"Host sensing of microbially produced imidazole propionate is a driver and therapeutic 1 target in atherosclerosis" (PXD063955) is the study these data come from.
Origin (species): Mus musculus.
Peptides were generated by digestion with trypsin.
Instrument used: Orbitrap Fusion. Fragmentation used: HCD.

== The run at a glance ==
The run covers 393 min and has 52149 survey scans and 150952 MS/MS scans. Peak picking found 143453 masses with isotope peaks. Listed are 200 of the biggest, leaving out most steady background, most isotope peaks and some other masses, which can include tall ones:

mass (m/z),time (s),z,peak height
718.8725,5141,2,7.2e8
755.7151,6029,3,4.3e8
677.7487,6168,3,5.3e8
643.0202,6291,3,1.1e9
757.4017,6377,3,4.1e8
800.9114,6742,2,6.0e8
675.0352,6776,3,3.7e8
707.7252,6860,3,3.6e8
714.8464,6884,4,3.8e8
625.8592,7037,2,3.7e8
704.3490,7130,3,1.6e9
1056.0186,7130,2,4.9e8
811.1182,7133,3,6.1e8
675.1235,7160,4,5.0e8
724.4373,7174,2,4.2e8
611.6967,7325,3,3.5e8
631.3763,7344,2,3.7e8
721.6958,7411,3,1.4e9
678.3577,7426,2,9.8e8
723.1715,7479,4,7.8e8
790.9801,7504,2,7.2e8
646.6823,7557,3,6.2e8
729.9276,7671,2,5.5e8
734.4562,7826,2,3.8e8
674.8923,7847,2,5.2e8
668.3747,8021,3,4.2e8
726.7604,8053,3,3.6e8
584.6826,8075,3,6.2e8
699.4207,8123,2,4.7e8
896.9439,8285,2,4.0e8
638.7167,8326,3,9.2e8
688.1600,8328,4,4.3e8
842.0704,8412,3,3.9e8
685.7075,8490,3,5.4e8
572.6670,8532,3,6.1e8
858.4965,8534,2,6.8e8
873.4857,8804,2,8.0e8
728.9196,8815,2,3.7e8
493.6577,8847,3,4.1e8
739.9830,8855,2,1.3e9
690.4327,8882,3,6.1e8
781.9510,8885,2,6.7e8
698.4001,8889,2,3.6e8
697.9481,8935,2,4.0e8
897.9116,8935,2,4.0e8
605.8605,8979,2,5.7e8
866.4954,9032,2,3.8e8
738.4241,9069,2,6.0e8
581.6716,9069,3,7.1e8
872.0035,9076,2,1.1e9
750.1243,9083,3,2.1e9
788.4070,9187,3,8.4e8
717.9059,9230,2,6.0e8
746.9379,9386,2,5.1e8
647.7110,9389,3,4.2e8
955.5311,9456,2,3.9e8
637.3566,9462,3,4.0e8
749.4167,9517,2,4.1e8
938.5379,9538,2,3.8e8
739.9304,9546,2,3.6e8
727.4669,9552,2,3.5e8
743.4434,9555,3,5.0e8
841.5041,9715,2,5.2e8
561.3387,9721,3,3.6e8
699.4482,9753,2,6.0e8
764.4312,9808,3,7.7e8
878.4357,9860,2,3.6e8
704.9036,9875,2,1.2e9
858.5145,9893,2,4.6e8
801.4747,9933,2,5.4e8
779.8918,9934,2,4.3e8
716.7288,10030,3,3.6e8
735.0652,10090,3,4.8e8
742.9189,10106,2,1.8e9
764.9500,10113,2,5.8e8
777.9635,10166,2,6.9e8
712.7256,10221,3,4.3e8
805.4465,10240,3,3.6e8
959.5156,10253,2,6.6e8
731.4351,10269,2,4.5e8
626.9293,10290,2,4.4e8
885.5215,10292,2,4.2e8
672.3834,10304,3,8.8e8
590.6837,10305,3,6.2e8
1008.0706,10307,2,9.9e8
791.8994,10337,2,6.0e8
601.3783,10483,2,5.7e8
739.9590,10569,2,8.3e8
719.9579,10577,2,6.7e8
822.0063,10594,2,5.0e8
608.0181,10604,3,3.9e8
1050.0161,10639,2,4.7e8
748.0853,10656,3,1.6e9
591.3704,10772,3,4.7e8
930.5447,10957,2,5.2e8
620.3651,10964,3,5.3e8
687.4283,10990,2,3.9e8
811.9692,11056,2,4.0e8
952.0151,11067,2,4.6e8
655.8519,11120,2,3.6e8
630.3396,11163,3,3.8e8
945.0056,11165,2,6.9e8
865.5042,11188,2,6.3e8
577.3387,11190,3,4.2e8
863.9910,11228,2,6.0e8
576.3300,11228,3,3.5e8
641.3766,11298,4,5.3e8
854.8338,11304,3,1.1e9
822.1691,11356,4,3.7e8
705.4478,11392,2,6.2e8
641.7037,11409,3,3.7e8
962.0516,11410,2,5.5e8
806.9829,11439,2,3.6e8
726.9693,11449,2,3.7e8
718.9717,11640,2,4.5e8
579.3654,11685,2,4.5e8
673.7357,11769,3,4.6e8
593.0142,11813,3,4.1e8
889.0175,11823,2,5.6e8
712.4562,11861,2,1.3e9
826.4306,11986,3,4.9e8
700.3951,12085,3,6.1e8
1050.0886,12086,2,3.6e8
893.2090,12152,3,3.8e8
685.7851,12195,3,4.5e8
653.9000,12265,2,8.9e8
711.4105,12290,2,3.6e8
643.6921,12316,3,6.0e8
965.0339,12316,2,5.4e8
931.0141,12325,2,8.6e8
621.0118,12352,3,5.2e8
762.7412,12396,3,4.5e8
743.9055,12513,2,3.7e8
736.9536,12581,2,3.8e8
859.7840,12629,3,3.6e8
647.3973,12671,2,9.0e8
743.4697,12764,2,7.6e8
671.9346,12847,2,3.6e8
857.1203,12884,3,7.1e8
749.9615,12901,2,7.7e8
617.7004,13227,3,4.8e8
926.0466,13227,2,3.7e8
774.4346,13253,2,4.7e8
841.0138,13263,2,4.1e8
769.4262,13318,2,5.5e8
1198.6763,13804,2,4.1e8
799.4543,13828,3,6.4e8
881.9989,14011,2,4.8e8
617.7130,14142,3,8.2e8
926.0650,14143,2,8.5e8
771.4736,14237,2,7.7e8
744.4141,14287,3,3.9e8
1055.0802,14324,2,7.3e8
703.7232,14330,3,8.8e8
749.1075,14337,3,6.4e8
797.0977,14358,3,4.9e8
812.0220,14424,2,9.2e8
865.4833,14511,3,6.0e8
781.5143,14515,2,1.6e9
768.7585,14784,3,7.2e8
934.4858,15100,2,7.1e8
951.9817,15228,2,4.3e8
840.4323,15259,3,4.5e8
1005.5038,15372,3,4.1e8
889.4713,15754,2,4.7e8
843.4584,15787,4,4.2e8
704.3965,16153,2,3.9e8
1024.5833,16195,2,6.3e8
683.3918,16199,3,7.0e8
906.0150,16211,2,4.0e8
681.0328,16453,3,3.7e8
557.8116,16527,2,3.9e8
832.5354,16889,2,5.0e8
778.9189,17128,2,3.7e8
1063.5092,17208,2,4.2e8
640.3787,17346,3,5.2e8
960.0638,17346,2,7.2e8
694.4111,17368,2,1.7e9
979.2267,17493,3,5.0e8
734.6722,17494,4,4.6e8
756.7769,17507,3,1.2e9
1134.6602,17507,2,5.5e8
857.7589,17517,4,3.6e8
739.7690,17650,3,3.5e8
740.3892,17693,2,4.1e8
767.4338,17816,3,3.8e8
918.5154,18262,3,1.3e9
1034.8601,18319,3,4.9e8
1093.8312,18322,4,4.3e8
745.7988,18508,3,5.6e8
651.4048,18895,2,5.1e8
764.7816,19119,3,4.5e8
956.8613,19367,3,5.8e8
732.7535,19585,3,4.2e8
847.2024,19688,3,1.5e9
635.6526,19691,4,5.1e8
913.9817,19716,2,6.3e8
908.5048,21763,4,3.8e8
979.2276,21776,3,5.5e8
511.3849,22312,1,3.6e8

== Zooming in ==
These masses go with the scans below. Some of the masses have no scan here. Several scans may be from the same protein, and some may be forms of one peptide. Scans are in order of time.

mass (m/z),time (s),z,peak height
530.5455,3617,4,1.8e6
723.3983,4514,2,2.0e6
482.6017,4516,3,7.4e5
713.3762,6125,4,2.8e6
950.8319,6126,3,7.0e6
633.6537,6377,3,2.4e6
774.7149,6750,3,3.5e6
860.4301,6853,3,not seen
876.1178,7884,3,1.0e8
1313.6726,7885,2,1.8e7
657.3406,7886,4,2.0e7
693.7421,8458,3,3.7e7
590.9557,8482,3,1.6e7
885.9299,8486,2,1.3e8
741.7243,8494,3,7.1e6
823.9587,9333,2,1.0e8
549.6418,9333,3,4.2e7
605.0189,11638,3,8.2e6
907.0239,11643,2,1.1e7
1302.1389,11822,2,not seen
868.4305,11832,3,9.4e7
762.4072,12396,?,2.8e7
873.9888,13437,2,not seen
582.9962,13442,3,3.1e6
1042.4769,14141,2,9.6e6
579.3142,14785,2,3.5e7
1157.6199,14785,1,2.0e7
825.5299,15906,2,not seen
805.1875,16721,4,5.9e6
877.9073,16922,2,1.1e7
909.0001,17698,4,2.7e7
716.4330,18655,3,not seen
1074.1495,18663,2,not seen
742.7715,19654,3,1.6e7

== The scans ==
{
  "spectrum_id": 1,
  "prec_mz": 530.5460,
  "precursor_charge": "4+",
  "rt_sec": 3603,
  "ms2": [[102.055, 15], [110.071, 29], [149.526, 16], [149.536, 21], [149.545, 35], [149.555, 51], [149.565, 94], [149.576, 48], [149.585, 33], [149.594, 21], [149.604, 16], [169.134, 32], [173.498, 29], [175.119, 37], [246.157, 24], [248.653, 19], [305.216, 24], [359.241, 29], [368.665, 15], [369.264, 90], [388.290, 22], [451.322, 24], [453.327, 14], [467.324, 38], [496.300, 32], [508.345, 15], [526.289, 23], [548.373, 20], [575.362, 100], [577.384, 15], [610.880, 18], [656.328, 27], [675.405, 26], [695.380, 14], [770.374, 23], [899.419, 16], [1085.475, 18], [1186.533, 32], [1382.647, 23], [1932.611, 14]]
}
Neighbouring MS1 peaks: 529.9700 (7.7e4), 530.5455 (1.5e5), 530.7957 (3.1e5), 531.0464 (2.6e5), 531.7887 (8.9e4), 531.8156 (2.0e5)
Ion assignments: 102.055 [Imm-E], 110.071 [Imm-H], 175.119 [y1], 246.157 [y2], 248.653 [y4++], 305.216 [intact tag], 359.241 [y3], 369.264 [b1++], 467.324 [b3++], 496.300 [y4], 526.289 [precursor-NH3++++], 575.362 [b5++], 610.880 [b6++], 656.328 [y5], 675.405 [b7++], 770.374 [y6], 899.419 [y7], 1085.475 [y9], 1186.533 [y10], 1382.647 [y12]
Suggested sequence: [+304.2071]-K[+304.2071]PVTDAENC[+57.0215]HLAR
How sure: near certain, 99%

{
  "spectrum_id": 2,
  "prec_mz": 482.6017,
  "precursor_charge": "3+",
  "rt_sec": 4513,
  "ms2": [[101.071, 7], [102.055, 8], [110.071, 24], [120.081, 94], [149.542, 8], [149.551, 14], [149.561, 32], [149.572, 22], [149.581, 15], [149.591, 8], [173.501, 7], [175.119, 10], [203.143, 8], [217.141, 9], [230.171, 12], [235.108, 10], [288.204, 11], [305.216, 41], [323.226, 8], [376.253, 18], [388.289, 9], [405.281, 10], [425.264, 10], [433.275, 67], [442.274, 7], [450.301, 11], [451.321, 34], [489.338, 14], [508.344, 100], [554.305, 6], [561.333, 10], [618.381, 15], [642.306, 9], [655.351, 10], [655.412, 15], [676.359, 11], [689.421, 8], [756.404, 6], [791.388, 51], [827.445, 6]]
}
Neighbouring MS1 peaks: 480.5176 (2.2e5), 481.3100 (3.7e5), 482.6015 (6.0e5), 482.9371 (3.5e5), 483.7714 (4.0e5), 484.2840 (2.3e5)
Ion assignments: 101.071 [Imm-Q], 120.081 [Imm-F], 305.216 [intact tag], 405.281 [a1], 433.275 [b1], 451.321 [y1], 508.344 [y2], 561.333 [b2], 655.412 [y3], 676.359 [b3], 791.388 [b4]
Suggested sequence: [+304.2071]-QQDDFGK[+304.2071]
How sure: near certain, 99%
Probably mixed in: [+304.2071]-ALEATTEHIR/3 at m/z 482.27, with 175.119 [y1], 288.204 [y2], 425.264 [y3], 489.338 [b2], 554.305 [y4], 618.381 [b3], 655.351 [y5], 689.421 [b4], 756.404 [y6], 827.445 [y7]

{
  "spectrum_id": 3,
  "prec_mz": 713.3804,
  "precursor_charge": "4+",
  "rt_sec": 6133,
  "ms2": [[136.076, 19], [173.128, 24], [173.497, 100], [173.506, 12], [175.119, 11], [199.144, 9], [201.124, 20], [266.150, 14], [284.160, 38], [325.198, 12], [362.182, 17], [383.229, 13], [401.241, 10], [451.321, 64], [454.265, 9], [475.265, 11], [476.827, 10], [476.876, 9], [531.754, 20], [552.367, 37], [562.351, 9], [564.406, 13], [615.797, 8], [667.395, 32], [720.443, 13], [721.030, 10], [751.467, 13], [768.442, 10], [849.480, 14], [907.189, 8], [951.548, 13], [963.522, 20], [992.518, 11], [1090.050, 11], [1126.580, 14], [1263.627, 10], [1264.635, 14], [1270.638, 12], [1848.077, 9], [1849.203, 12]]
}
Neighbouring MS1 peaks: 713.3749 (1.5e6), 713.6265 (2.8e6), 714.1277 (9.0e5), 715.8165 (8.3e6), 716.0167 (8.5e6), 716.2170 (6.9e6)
Ion assignments: 136.076 [Imm-Y], 173.128 [a2], 199.144 [internal-VV], 201.124 [b2], 284.160 [b3-H2O], 325.198 [y3-H2O++], 383.229 [b4-H2O], 401.241 [b4], 451.321 [y1], 552.367 [y2], 667.395 [y3], 768.442 [y4], 1090.050 [y17++]
Suggested sequence: VTTVVATPGQGPDRPQEVSYTDTK[+304.2071]
How sure: very likely, 90%

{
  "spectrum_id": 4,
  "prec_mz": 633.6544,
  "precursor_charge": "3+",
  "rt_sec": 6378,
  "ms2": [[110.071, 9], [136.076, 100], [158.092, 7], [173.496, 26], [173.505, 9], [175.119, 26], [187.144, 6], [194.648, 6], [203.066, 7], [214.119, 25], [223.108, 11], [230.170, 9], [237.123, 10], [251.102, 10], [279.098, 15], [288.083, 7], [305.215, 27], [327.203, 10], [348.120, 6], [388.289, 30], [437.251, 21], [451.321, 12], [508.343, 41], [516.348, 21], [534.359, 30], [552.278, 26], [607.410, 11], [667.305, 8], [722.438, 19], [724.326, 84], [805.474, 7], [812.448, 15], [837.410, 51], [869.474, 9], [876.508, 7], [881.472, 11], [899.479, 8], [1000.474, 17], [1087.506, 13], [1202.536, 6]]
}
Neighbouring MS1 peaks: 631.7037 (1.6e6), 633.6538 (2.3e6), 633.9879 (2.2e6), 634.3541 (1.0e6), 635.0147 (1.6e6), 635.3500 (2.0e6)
Ion assignments: 136.076 [Imm-Y], 158.092 [y1-NH3], 175.119 [y1], 203.066 [internal-DS], 223.108 [internal-SY-CO], 251.102 [internal-SY], 279.098 [internal-YD], 288.083 [internal-GDD], 305.215 [intact tag], 437.251 [y3], 516.348 [b2-H2O], 534.359 [b2], 552.278 [y4], 667.305 [y5], 724.326 [y6], 812.448 [b4], 837.410 [y7], 881.472 [b5-H2O], 899.479 [b5], 1000.474 [y8], 1087.506 [y9], 1202.536 [y10]
Suggested sequence: K[+304.2071]TYDSYLGDDYVR
How sure: likely, 65%
Not ruled out: [+304.2071]-KTYDSYLGDDYVR - long shot, 35%
Same sequence; the site is what is uncertain.

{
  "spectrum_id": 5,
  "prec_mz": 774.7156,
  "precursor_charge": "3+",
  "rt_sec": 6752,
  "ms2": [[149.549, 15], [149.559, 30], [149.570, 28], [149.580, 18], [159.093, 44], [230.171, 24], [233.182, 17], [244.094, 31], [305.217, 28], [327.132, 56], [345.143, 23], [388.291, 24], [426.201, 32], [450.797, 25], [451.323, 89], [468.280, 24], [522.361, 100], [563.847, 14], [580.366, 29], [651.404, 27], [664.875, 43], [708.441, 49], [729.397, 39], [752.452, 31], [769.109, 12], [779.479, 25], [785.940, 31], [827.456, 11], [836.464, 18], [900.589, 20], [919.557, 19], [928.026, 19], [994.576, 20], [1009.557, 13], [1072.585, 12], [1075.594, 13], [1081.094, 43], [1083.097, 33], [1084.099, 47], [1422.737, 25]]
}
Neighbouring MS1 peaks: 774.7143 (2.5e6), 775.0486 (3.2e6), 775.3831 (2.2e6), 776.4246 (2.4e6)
Ion assignments: 159.093 [Imm-W], 244.094 [b2], 305.217 [intact tag], 327.132 [b3-H2O], 345.143 [b3], 426.201 [b4-H2O], 451.323 [y1], 522.361 [y2], 708.441 [y3], 779.479 [y4]
Suggested sequence: DQTVIQNTDGNNNEAWAK[+304.2071]
How sure: very likely, 90%

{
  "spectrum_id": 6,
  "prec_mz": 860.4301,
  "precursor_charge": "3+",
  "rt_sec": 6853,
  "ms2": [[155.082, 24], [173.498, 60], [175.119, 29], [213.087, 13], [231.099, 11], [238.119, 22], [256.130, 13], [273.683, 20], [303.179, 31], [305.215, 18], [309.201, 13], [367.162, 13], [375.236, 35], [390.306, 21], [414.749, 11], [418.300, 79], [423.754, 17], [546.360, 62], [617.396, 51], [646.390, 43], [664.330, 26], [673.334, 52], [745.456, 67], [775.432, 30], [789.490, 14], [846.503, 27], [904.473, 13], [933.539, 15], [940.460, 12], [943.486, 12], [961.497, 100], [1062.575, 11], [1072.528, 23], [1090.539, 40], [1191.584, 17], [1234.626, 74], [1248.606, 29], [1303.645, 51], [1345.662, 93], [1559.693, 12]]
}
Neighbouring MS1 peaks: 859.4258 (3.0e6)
Ion assignments: 155.082 [internal-PG], 175.119 [y1], 213.087 [internal-DP], 231.099 [internal-TE], 238.119 [internal-PGT-H2O], 256.130 [internal-PGT], 305.215 [intact tag], 375.236 [y3], 390.306 [a1], 418.300 [b1], 546.360 [b2], 617.396 [b3], 646.390 [y6], 664.330 [y13-H2O++], 673.334 [y13++], 745.456 [b4], 775.432 [y7], 846.503 [b5], 904.473 [y8], 933.539 [b6], 943.486 [y9-H2O], 961.497 [y9], 1062.575 [b7], 1072.528 [y10-H2O], 1090.539 [y10], 1191.584 [y11], 1234.626 [b9], 1248.606 [y12], 1345.662 [y13]
Suggested sequence: [+304.2071]-LQAQTSEGDPGTEGEEGTITVR
How sure: near certain, 99%

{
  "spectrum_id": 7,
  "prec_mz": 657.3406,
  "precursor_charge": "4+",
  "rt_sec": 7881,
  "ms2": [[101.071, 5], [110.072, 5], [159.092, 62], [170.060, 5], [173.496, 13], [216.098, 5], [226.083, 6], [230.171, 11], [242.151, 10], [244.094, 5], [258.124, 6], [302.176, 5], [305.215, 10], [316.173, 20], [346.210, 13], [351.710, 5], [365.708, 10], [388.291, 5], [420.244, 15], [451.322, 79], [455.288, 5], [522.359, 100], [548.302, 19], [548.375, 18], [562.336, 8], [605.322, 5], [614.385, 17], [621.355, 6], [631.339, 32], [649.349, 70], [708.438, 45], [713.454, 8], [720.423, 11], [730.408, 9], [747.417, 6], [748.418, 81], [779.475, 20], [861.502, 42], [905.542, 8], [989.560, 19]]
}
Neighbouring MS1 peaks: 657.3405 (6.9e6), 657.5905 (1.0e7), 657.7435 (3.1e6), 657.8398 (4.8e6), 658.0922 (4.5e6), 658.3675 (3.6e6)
Against scan 5, this peptide measures about 304.21 Da heavier. The peaks in common include scan 5's y1, y2, y3 and y4. Shifted by that mass: scan 5's b2 to 548.302, b3 to 649.349.
Ion assignments: 101.071 [Imm-Q], 159.092 [Imm-W], 216.098 [internal-NT], 226.083 [internal-NE-H2O], 242.151 [internal-IQ], 244.094 [internal-NE], 258.124 [internal-AW], 305.215 [intact tag], 346.210 [y3-NH3++], 420.244 [b1], 451.322 [y1], 522.359 [y2], 548.302 [b2], 621.355 [a3], 631.339 [b3-H2O], 649.349 [b3], 708.438 [y3], 720.423 [a4], 730.408 [b4-H2O], 748.418 [b4], 779.475 [y4], 861.502 [b5], 989.560 [b6]
Suggested sequence: [+304.2071]-DQTVIQNTDGNNNEAWAK[+304.2071]
How sure: near certain, 99%

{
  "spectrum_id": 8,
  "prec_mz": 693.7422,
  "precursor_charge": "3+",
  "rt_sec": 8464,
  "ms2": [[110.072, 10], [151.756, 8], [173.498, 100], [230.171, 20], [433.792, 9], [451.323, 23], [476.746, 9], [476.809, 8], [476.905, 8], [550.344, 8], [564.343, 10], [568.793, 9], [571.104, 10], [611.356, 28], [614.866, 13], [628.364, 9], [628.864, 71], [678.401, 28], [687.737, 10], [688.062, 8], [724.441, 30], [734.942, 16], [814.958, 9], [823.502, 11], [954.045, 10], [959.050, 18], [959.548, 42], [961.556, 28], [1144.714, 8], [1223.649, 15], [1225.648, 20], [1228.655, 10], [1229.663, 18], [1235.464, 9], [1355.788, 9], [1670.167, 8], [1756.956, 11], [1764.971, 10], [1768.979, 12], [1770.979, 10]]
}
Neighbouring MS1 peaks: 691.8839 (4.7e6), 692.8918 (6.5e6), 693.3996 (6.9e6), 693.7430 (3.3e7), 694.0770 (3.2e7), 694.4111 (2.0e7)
Ion assignments: 451.323 [y1], 564.343 [b4++], 611.356 [y2], 628.864 [b5++], 678.401 [b6++], 687.737 [precursor-H2O+++], 724.441 [y3], 734.942 [b7++], 814.958 [b8++], 823.502 [y4], 1355.788 [b6]
Suggested sequence: [+304.2071]-K[+304.2071]ENFEVLC[+57.0215]K[+304.2071]
How sure: near certain, 99%

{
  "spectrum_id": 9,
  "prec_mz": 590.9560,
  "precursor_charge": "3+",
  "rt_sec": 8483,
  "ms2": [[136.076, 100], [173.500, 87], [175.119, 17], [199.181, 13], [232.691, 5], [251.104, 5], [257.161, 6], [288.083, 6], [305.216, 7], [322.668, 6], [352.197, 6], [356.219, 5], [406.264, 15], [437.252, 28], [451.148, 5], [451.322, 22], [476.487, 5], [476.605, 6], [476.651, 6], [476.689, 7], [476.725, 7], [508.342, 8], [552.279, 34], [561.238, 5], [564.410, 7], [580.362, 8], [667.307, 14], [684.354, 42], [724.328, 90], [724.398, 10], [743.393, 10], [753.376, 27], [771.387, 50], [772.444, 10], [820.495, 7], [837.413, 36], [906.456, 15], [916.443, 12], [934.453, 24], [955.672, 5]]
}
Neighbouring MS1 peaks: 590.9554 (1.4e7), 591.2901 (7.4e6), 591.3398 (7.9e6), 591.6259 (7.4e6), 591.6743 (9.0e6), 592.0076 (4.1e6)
Ion assignments: 136.076 [Imm-Y], 175.119 [y1], 251.104 [internal-SY], 257.161 [y2-NH3], 288.083 [internal-GDD], 305.216 [intact tag], 406.264 [b1], 437.252 [y3], 451.148 [internal-GDDY], 552.279 [y4], 667.307 [y5], 684.354 [b3], 724.328 [y6], 743.393 [a4], 753.376 [b4-H2O], 771.387 [b4], 837.413 [y7], 906.456 [a5], 916.443 [b5-H2O], 934.453 [b5]
Suggested sequence: [+304.2071]-TYDSYLGDDYVR
How sure: near certain, 99%

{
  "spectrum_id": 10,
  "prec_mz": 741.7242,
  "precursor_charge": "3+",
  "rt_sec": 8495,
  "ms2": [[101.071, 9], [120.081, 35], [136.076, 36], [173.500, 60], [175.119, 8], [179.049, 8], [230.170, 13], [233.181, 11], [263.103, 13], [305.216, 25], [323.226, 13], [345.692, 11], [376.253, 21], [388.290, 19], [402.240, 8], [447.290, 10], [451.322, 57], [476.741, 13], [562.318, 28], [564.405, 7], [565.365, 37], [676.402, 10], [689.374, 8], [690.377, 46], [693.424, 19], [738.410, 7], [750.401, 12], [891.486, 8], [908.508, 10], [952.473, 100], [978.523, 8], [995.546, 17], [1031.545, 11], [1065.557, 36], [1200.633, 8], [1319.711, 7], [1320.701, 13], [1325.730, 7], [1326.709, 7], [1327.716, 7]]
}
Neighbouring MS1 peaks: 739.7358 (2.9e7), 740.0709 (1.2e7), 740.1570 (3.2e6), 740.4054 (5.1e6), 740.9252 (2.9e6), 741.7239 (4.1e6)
Ion assignments: 101.071 [Imm-Q], 120.081 [Imm-F], 136.076 [Imm-Y], 263.103 [internal-FD], 305.216 [intact tag], 376.253 [b1], 447.290 [b2], 451.322 [y1], 562.318 [b3], 565.365 [y2], 676.402 [y3-NH3], 690.377 [b4], 693.424 [y3], 891.486 [y5-NH3], 908.508 [y5], 952.473 [b6], 978.523 [y6-NH3], 995.546 [y6], 1065.557 [b7]
Suggested sequence: [+304.2071]-AADQFDLYSSQQNK[+304.2071]
How sure: near certain, 99%

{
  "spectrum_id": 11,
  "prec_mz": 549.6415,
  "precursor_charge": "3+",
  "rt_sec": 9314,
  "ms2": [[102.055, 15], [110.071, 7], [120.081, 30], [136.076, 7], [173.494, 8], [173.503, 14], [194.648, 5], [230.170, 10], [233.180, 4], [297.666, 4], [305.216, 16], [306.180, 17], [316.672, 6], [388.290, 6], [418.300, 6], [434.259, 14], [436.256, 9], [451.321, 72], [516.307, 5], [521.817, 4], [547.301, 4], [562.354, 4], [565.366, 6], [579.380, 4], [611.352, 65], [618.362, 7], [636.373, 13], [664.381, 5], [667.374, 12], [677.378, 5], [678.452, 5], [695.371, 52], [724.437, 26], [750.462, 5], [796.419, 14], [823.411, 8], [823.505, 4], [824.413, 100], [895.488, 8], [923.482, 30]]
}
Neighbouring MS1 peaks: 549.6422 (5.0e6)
Relative to scan 8, the neutral mass is about 432.30 Da lighter. The peaks in common include scan 8's y1, y2, y3 and y4. Moved by the same mass: that scan's b6 to 923.482 (b5 here).
Ion assignments: 102.055 [Imm-E], 120.081 [Imm-F], 297.666 [y2-NH3++], 305.216 [intact tag], 306.180 [y2++], 434.259 [b1], 451.321 [y1], 611.352 [y2], 667.374 [a3], 695.371 [b3], 724.437 [y3], 796.419 [a4], 823.505 [y4], 824.413 [b4], 895.488 [a5], 923.482 [b5]
Suggested sequence: [+304.2071]-ENFEVLC[+57.0215]K[+304.2071]
How sure: near certain, 99%

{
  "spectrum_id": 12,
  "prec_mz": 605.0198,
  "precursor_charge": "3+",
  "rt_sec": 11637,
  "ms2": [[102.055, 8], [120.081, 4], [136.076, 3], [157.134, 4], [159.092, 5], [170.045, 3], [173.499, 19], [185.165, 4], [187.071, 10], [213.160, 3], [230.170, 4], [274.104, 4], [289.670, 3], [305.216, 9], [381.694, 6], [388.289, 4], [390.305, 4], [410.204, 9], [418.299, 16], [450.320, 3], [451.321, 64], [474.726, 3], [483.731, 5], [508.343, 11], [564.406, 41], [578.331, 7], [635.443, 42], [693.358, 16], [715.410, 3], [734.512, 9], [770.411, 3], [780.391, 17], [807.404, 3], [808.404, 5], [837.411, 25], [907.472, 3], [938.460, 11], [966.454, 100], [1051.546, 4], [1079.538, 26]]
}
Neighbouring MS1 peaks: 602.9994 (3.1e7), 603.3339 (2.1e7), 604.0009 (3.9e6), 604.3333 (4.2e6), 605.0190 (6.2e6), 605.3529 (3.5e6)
Ion assignments: 102.055 [Imm-E], 185.165 [internal-LV-CO], 187.071 [internal-GE], 213.160 [internal-LV], 274.104 [internal-SGE], 305.216 [intact tag], 390.305 [a1], 418.299 [b1], 451.321 [y1], 564.406 [y2], 578.331 [b2], 635.443 [y3], 693.358 [b3], 734.512 [y4], 780.391 [b4], 837.411 [b5], 938.460 [a6], 966.454 [b6], 1051.546 [a7], 1079.538 [b7]
Suggested sequence: [+304.2071]-LC[+57.0215]DSGELVAIK[+304.2071]
How sure: near certain, 99%

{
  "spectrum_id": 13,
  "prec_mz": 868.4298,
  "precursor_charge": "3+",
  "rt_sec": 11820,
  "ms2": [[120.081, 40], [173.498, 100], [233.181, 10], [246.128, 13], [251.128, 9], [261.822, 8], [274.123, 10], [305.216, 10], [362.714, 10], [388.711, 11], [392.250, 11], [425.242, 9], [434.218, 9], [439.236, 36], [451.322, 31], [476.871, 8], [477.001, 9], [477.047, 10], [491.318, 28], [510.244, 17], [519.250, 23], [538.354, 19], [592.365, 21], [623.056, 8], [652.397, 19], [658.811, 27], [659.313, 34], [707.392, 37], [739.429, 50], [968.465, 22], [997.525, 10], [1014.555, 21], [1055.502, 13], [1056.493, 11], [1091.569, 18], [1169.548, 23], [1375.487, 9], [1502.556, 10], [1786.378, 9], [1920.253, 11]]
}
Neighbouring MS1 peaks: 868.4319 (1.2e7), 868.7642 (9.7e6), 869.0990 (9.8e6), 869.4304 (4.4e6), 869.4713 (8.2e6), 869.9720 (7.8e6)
Ion assignments: 120.081 [Imm-F], 246.128 [internal-C[+57.0215]L-CO], 274.123 [internal-C[+57.0215]L], 305.216 [intact tag], 392.250 [b1], 425.242 [y5-H2O++], 451.322 [y1], 491.318 [b2], 538.354 [y2], 592.365 [b3], 652.397 [y3], 707.392 [b4], 739.429 [y4], 968.465 [b6], 997.525 [y6-NH3], 1014.555 [y6], 1055.502 [b7], 1169.548 [b8]
Suggested sequence: [+304.2071]-SVTDC[+57.0215]TSNFC[+57.0215]LFQSNSK[+304.2071]
How sure: near certain, 99%

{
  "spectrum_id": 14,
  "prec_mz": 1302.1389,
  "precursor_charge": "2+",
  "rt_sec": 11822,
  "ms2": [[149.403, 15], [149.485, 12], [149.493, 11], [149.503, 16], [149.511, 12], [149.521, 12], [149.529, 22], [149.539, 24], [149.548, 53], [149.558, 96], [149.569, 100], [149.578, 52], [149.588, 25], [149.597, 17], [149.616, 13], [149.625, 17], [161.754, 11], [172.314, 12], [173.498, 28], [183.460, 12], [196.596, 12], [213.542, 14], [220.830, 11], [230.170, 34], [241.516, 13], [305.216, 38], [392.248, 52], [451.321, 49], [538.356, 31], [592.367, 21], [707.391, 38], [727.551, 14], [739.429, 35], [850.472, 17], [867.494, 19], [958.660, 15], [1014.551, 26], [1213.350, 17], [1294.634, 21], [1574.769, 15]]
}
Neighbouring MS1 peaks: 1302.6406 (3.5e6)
The same neutral mass as scan 13, in a different charge state and at about the same time. Recurring here: scan 13's b1, b3, b4, y1, y2, y4 and y6.
Ion assignments: 305.216 [intact tag], 392.248 [b1], 451.321 [y1], 538.356 [y2], 592.367 [b3], 707.391 [b4], 739.429 [y4], 850.472 [y5-NH3], 867.494 [y5], 1014.551 [y6]
Suggested sequence: [+304.2071]-SVTDC[+57.0215]TSNFC[+57.0215]LFQSNSK[+304.2071]
How sure: near certain, 99%

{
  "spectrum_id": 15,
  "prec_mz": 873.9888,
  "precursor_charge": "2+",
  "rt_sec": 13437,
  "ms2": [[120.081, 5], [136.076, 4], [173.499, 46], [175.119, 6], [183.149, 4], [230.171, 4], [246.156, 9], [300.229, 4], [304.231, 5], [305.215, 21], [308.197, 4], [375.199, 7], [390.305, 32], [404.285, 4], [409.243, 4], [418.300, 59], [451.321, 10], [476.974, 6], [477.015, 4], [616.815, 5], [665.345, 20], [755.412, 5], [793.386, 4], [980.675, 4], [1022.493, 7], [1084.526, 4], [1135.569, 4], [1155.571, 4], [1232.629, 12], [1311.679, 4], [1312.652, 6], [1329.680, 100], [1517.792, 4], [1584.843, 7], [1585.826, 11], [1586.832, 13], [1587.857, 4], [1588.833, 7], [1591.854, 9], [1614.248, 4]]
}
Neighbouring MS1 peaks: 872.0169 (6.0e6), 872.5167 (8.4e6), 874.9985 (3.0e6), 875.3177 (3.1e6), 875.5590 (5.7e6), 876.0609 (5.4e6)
Ion assignments: 120.081 [Imm-F], 175.119 [y1], 246.156 [y2], 305.215 [intact tag], 308.197 [internal-PPI], 375.199 [y3], 390.305 [a1], 409.243 [internal-PPIT], 418.300 [b1], 616.815 [y11++], 665.345 [y12++], 793.386 [y7], 1022.493 [y9], 1135.569 [y10], 1232.629 [y11], 1311.679 [y12-H2O], 1312.652 [y12-NH3], 1329.680 [y12]
Suggested sequence: [+304.2071]-LPPITQFAAEEAR
How sure: near certain, 99%

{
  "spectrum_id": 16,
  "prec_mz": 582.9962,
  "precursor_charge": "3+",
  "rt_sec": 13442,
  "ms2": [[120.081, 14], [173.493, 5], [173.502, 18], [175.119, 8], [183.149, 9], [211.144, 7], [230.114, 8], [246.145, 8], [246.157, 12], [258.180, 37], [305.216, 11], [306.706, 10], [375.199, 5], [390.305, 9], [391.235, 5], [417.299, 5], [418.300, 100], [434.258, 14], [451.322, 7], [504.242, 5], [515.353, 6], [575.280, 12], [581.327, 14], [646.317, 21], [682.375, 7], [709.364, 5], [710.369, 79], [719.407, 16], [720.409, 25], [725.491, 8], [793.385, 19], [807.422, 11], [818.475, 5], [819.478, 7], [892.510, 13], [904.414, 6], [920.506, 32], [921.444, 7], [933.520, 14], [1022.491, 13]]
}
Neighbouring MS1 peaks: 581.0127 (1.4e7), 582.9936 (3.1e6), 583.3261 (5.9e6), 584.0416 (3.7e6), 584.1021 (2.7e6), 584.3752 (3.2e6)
Same neutral mass as scan 15, in a different charge state and at about the same time. The peaks in common include that scan's b1, y1, y2, y3, y7 and y9.
Ion assignments: 120.081 [Imm-F], 175.119 [y1], 246.157 [y2], 305.216 [intact tag], 375.199 [y3], 390.305 [a1], 418.300 [b1], 504.242 [y4], 515.353 [b2], 575.280 [y5], 646.317 [y6], 725.491 [b4], 793.385 [y7], 904.414 [y8-NH3], 921.444 [y8], 1022.491 [y9]
Suggested sequence: [+304.2071]-LPPITQFAAEEAR
How sure: near certain, 99%

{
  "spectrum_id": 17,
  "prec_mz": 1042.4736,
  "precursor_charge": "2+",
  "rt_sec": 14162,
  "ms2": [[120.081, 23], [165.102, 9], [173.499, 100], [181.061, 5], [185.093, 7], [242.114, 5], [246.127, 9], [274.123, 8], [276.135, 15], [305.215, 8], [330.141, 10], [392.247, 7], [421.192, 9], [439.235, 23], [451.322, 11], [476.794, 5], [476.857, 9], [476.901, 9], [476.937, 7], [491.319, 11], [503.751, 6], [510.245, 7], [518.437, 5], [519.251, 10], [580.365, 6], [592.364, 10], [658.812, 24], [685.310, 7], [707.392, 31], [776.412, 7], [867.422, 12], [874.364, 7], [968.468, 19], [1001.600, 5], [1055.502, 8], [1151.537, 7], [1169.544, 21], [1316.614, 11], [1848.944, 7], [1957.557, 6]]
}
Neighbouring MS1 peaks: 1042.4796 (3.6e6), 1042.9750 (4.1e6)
Relative to scan 14, this peptide measures about 519.33 Da lighter. Shared peaks include that scan's b1, b3 and b4.
Ion assignments: 120.081 [Imm-F], 305.215 [intact tag], 330.141 [y3-H2O], 392.247 [b1], 421.192 [internal-FC[+57.0215]L], 491.319 [b2], 592.364 [b3], 707.392 [b4], 867.422 [b5], 968.468 [b6], 1055.502 [b7], 1151.537 [b8-H2O], 1169.544 [b8], 1316.614 [b9]
Suggested sequence: [+304.2071]-SVTDC[+57.0215]TSNFC[+57.0215]LFQSN
How sure: near certain, 99%

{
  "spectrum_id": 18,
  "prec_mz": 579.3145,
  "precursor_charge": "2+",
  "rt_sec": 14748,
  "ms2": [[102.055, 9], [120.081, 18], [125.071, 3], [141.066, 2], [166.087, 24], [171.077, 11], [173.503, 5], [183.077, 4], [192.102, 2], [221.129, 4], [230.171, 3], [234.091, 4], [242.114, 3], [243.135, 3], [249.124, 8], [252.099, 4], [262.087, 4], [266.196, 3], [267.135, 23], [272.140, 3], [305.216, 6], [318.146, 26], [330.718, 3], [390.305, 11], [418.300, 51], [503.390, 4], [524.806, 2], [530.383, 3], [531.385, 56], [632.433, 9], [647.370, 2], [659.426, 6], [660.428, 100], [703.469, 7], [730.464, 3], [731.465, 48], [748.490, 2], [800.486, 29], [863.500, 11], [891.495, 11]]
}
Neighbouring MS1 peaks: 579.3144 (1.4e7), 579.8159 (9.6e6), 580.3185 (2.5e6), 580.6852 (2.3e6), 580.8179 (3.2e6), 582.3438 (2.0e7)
Ion assignments: 102.055 [Imm-E], 120.081 [Imm-F], 166.087 [y1], 234.091 [internal-C[+57.0215]T-CO], 243.135 [internal-LE], 249.124 [y2-H2O], 262.087 [internal-C[+57.0215]T], 267.135 [y2], 305.216 [intact tag], 390.305 [a1], 418.300 [b1], 503.390 [a2], 531.385 [b2], 632.433 [a3], 660.428 [b3], 703.469 [a4], 731.465 [b4], 863.500 [a5], 891.495 [b5]
Suggested sequence: [+304.2071]-LLEAC[+57.0215]TF
How sure: near certain, 99%

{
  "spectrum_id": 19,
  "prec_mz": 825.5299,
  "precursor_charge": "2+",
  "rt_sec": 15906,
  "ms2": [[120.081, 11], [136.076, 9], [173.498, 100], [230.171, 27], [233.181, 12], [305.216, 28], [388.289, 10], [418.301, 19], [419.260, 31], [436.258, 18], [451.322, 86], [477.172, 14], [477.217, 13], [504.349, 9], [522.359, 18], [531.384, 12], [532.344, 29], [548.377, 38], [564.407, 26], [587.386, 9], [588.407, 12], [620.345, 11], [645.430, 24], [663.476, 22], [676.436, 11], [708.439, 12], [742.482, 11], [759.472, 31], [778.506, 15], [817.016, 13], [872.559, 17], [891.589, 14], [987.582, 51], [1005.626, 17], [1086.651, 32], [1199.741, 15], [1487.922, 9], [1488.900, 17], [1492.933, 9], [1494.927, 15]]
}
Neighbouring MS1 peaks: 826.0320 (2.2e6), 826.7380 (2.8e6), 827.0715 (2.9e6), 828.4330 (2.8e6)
Ion assignments: 305.216 [intact tag], 419.260 [b1], 451.322 [y1], 504.349 [a2], 532.344 [b2], 564.407 [y2], 645.430 [b3], 663.476 [y3], 759.472 [b4], 778.506 [y4], 817.016 [precursor-NH3++], 872.559 [b5], 891.589 [y5], 987.582 [b6], 1005.626 [y6], 1086.651 [b7], 1199.741 [b8]
Suggested sequence: [+304.2071]-NLLNLDVIK[+304.2071]
How sure: near certain, 99%

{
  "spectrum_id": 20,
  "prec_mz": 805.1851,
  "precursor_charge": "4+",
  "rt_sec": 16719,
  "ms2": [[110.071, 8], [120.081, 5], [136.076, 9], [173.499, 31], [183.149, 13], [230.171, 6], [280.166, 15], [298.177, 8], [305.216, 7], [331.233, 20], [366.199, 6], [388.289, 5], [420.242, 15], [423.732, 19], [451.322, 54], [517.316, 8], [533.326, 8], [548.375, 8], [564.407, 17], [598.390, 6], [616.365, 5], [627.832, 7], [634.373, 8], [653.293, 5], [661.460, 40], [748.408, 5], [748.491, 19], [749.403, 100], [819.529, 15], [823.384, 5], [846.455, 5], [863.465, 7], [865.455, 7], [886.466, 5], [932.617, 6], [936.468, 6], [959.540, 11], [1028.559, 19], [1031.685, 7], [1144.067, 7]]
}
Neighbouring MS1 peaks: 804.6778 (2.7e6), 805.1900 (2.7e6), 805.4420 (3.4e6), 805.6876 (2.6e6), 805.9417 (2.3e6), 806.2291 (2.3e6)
Ion assignments: 110.071 [Imm-H], 280.166 [internal-PLS-H2O], 298.177 [internal-PLS], 305.216 [intact tag], 331.233 [y3++], 420.242 [b1], 451.322 [y1], 533.326 [b2], 564.407 [y2], 616.365 [b3-H2O], 634.373 [b3], 661.460 [y3], 748.491 [y4], 749.403 [b4], 819.529 [y5], 846.455 [b5], 932.617 [y6], 959.540 [b6], 1028.559 [b7-H2O], 1031.685 [y7]
Suggested sequence: [+304.2071]-DITDPLSLNTC[+57.0215]TDEAHVVLASPLK[+304.2071]
How sure: near certain, 99%

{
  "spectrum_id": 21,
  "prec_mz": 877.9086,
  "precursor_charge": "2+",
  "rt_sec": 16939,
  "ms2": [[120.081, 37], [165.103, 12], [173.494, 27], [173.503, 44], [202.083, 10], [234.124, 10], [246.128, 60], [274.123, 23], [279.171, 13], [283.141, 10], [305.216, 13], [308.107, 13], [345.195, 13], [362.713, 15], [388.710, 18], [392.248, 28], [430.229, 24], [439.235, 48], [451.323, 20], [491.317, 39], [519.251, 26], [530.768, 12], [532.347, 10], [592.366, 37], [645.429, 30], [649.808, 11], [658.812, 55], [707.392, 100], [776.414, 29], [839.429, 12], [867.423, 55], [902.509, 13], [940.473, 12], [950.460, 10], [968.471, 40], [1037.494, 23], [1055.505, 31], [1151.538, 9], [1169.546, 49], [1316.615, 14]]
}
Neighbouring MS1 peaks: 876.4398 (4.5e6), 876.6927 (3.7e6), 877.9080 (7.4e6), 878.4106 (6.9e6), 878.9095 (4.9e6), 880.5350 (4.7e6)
Relative to scan 17, this peptide measures about 329.13 Da lighter. The peaks in common include that scan's b2, b3, b4, b5, b6, b7, b8 and b9.
Ion assignments: 120.081 [Imm-F], 202.083 [internal-SN], 246.128 [internal-C[+57.0215]L-CO], 274.123 [internal-C[+57.0215]L], 279.171 [y2], 305.216 [intact tag], 308.107 [internal-FC[+57.0215]], 392.248 [b1], 491.317 [b2], 592.366 [b3], 707.392 [b4], 839.429 [a5], 867.423 [b5], 940.473 [a6], 950.460 [b6-H2O], 968.471 [b6], 1037.494 [b7-H2O], 1055.505 [b7], 1151.538 [b8-H2O], 1169.546 [b8], 1316.615 [b9]
Suggested sequence: [+304.2071]-SVTDC[+57.0215]TSNFC[+57.0215]LF
How sure: near certain, 99%

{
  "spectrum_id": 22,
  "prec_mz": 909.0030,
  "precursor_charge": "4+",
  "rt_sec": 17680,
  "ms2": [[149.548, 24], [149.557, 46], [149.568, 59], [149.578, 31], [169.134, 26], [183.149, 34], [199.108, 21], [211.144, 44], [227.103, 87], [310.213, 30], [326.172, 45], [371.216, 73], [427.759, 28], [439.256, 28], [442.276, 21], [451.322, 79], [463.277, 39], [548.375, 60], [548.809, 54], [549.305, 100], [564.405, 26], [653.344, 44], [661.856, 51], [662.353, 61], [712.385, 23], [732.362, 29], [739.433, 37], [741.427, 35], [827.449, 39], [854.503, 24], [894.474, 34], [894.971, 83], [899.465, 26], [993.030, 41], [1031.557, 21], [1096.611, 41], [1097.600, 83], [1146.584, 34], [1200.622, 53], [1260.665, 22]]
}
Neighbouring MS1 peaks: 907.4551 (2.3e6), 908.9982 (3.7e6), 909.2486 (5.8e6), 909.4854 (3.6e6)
Ion assignments: no assignments
Suggested sequence: none found

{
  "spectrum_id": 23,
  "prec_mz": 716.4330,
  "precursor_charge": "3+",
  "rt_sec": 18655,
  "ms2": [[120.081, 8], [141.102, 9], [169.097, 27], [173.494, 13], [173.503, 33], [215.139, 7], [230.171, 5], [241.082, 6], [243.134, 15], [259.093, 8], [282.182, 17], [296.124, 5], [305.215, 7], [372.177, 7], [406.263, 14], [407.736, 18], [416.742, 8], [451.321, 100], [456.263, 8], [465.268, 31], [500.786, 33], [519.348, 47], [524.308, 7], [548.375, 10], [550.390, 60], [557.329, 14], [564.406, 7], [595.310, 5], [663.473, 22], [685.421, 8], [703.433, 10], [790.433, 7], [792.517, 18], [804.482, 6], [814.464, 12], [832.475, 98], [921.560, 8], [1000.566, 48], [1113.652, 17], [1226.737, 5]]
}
Ion assignments: 141.102 [internal-PA-CO], 169.097 [internal-PA], 215.139 [internal-LE-CO], 241.082 [internal-EE-H2O], 243.134 [internal-LE], 259.093 [internal-EE], 282.182 [internal-PAL], 305.215 [intact tag], 372.177 [internal-LEE], 406.263 [b1], 451.321 [y1], 519.348 [b2], 524.308 [internal-PALLE], 550.390 [y2], 595.310 [internal-PSEPAL], 663.473 [y3], 685.421 [b4-H2O], 703.433 [b4], 792.517 [y4], 804.482 [a5], 814.464 [b5-H2O], 832.475 [b5], 921.560 [y5], 1000.566 [b7], 1113.652 [b8], 1226.737 [b9]
Suggested sequence: [+304.2071]-TLPSEPALLEELVK[+304.2071]
How sure: near certain, 99%

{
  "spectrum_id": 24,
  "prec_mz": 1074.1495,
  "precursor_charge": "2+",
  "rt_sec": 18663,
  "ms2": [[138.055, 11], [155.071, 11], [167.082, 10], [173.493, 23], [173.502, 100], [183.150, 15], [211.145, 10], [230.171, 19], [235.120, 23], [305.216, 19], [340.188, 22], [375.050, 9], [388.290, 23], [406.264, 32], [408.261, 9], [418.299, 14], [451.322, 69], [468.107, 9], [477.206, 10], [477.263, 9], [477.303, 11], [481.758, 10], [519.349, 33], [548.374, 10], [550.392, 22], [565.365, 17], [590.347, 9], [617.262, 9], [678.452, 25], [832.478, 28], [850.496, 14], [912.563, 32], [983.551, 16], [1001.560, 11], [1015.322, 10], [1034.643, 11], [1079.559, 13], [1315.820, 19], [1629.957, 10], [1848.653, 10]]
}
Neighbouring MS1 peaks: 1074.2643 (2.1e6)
Same neutral mass as scan 23, in a different charge state and at about the same time. Shared peaks include that scan's b1, b2, b5, y1 and y2.
Ion assignments: 305.216 [intact tag], 406.264 [b1], 451.322 [y1], 519.349 [b2], 550.392 [y2], 565.365 [y7-H2O++], 832.478 [b5], 1034.643 [y6], 1315.820 [y9]
Suggested sequence: [+304.2071]-TLPSEPALLEELVK[+304.2071]
How sure: very likely, 90%

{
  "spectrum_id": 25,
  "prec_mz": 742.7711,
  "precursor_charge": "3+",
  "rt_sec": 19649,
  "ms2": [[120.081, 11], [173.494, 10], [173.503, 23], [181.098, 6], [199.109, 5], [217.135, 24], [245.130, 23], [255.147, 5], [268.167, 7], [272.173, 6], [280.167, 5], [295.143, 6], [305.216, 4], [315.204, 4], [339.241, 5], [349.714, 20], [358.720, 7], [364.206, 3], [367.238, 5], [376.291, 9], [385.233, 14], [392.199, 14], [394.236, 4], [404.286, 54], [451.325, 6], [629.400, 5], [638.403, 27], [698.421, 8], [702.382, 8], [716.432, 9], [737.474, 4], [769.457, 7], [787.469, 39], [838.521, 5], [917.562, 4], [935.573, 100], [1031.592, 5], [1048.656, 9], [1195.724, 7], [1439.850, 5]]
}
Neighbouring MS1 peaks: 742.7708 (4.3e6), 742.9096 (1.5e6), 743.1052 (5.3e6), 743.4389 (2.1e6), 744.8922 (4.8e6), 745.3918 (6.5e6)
Ion assignments: 120.081 [Imm-F], 181.098 [internal-PT-H2O], 199.109 [internal-PT], 217.135 [internal-PF-CO], 245.130 [internal-PF], 255.147 [y2-NH3], 268.167 [internal-PGL], 272.173 [y2], 305.216 [intact tag], 367.238 [internal-VPGL], 376.291 [a1], 392.199 [internal-PFF], 404.286 [b1], 629.400 [b3], 638.403 [y6], 698.421 [b4-H2O], 716.432 [b4], 737.474 [y7], 769.457 [b5-H2O], 787.469 [b5], 838.521 [y8], 917.562 [y9-H2O], 935.573 [y9], 1031.592 [b7], 1048.656 [y10], 1195.724 [y11], 1439.850 [y13]
Suggested sequence: [+304.2071]-VPQSAPFFIPTVPGLVPR
How sure: near certain, 99%

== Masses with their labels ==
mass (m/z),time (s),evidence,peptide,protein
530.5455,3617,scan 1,[+304.2071]-K[+304.2071]PVTDAENC[+57.0215]HLAR,"TF of Bos taurus, a contaminant"
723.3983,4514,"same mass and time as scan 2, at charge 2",[+304.2071]-QQDDFGK[+304.2071],"TF of Bos taurus, a contaminant"
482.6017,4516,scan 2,[+304.2071]-QQDDFGK[+304.2071],"TF of Bos taurus, a contaminant"
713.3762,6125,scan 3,VTTVVATPGQGPDRPQEVSYTDTK[+304.2071],Gsk3b
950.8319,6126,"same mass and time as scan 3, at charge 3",VTTVVATPGQGPDRPQEVSYTDTK[+304.2071],Gsk3b
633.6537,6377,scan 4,K[+304.2071]TYDSYLGDDYVR (site uncertain),"TF of Bos taurus, a contaminant"
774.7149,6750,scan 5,DQTVIQNTDGNNNEAWAK[+304.2071],"TF of Bos taurus, a contaminant"
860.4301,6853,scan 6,[+304.2071]-LQAQTSEGDPGTEGEEGTITVR,Mepce
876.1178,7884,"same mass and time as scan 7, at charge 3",[+304.2071]-DQTVIQNTDGNNNEAWAK[+304.2071],"TF of Bos taurus, a contaminant"
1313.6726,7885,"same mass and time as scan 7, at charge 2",[+304.2071]-DQTVIQNTDGNNNEAWAK[+304.2071],"TF of Bos taurus, a contaminant"
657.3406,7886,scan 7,[+304.2071]-DQTVIQNTDGNNNEAWAK[+304.2071],"TF of Bos taurus, a contaminant"
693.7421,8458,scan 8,[+304.2071]-K[+304.2071]ENFEVLC[+57.0215]K[+304.2071],"TF of Bos taurus, a contaminant"
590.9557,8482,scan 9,[+304.2071]-TYDSYLGDDYVR,"TF of Bos taurus, a contaminant"
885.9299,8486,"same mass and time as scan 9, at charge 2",[+304.2071]-TYDSYLGDDYVR,"TF of Bos taurus, a contaminant"
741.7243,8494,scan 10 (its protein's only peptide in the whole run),[+304.2071]-AADQFDLYSSQQNK[+304.2071],UPF0461 protein C5orf24 homolog (Q80X32) (rests on one peptide)
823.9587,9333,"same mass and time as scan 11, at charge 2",[+304.2071]-ENFEVLC[+57.0215]K[+304.2071],"TF of Bos taurus, a contaminant"
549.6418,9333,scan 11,[+304.2071]-ENFEVLC[+57.0215]K[+304.2071],"TF of Bos taurus, a contaminant"
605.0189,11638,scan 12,[+304.2071]-LC[+57.0215]DSGELVAIK[+304.2071],Gsk3b
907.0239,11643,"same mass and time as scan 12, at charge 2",[+304.2071]-LC[+57.0215]DSGELVAIK[+304.2071],Gsk3b
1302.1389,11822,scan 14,[+304.2071]-SVTDC[+57.0215]TSNFC[+57.0215]LFQSNSK[+304.2071],"TF of Bos taurus, a contaminant"
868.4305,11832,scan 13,[+304.2071]-SVTDC[+57.0215]TSNFC[+57.0215]LFQSNSK[+304.2071],"TF of Bos taurus, a contaminant"
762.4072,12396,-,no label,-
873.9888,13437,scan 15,[+304.2071]-LPPITQFAAEEAR,Wdr36
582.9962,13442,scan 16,[+304.2071]-LPPITQFAAEEAR,Wdr36
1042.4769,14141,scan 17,[+304.2071]-SVTDC[+57.0215]TSNFC[+57.0215]LFQSN,"TF of Bos taurus, a contaminant"
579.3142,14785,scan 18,[+304.2071]-LLEAC[+57.0215]TF,"TF of Bos taurus, a contaminant"
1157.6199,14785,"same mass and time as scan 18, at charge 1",[+304.2071]-LLEAC[+57.0215]TF,"TF of Bos taurus, a contaminant"
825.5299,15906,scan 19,[+304.2071]-NLLNLDVIK[+304.2071],Wdr36
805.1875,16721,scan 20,[+304.2071]-DITDPLSLNTC[+57.0215]TDEAHVVLASPLK[+304.2071],Mepce
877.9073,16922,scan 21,[+304.2071]-SVTDC[+57.0215]TSNFC[+57.0215]LF,"TF of Bos taurus, a contaminant"
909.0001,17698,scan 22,no label,-
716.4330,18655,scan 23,[+304.2071]-TLPSEPALLEELVK[+304.2071],Wdr36
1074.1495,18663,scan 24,[+304.2071]-TLPSEPALLEELVK[+304.2071],Wdr36
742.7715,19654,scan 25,[+304.2071]-VPQSAPFFIPTVPGLVPR,Wdr36

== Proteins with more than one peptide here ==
- Scans 1, 2, 4, 5, 7, 8, 9, 11, 13, 14, 17, 18 and 21: 11 peptides of Serotransferrin (TF, Q29443, Bos taurus), a common contaminant. These scans cover residues 561-578, 582-590, 595-607, 630-653, 670-682 and 695-701 of its 704 residues.
- Scans 3 and 12: 2 peptides of Glycogen synthase kinase-3 beta (Gsk3b, Q9WV60). These scans cover residues 37-60 and 75-85 of its 420 residues.
- Scans 6 and 20: 2 peptides of 7SK snRNA methylphosphate capping enzyme (Mepce, Q8K3A9). These scans cover residues 209-232 and 474-495 of its 666 residues.
- Scans 15, 16, 19, 23, 24 and 25: 4 peptides of WD repeat domain 36 (Wdr36, Q3TAQ9). These scans cover residues 388-400, 712-720, 731-748 and 855-868 of its 899 residues.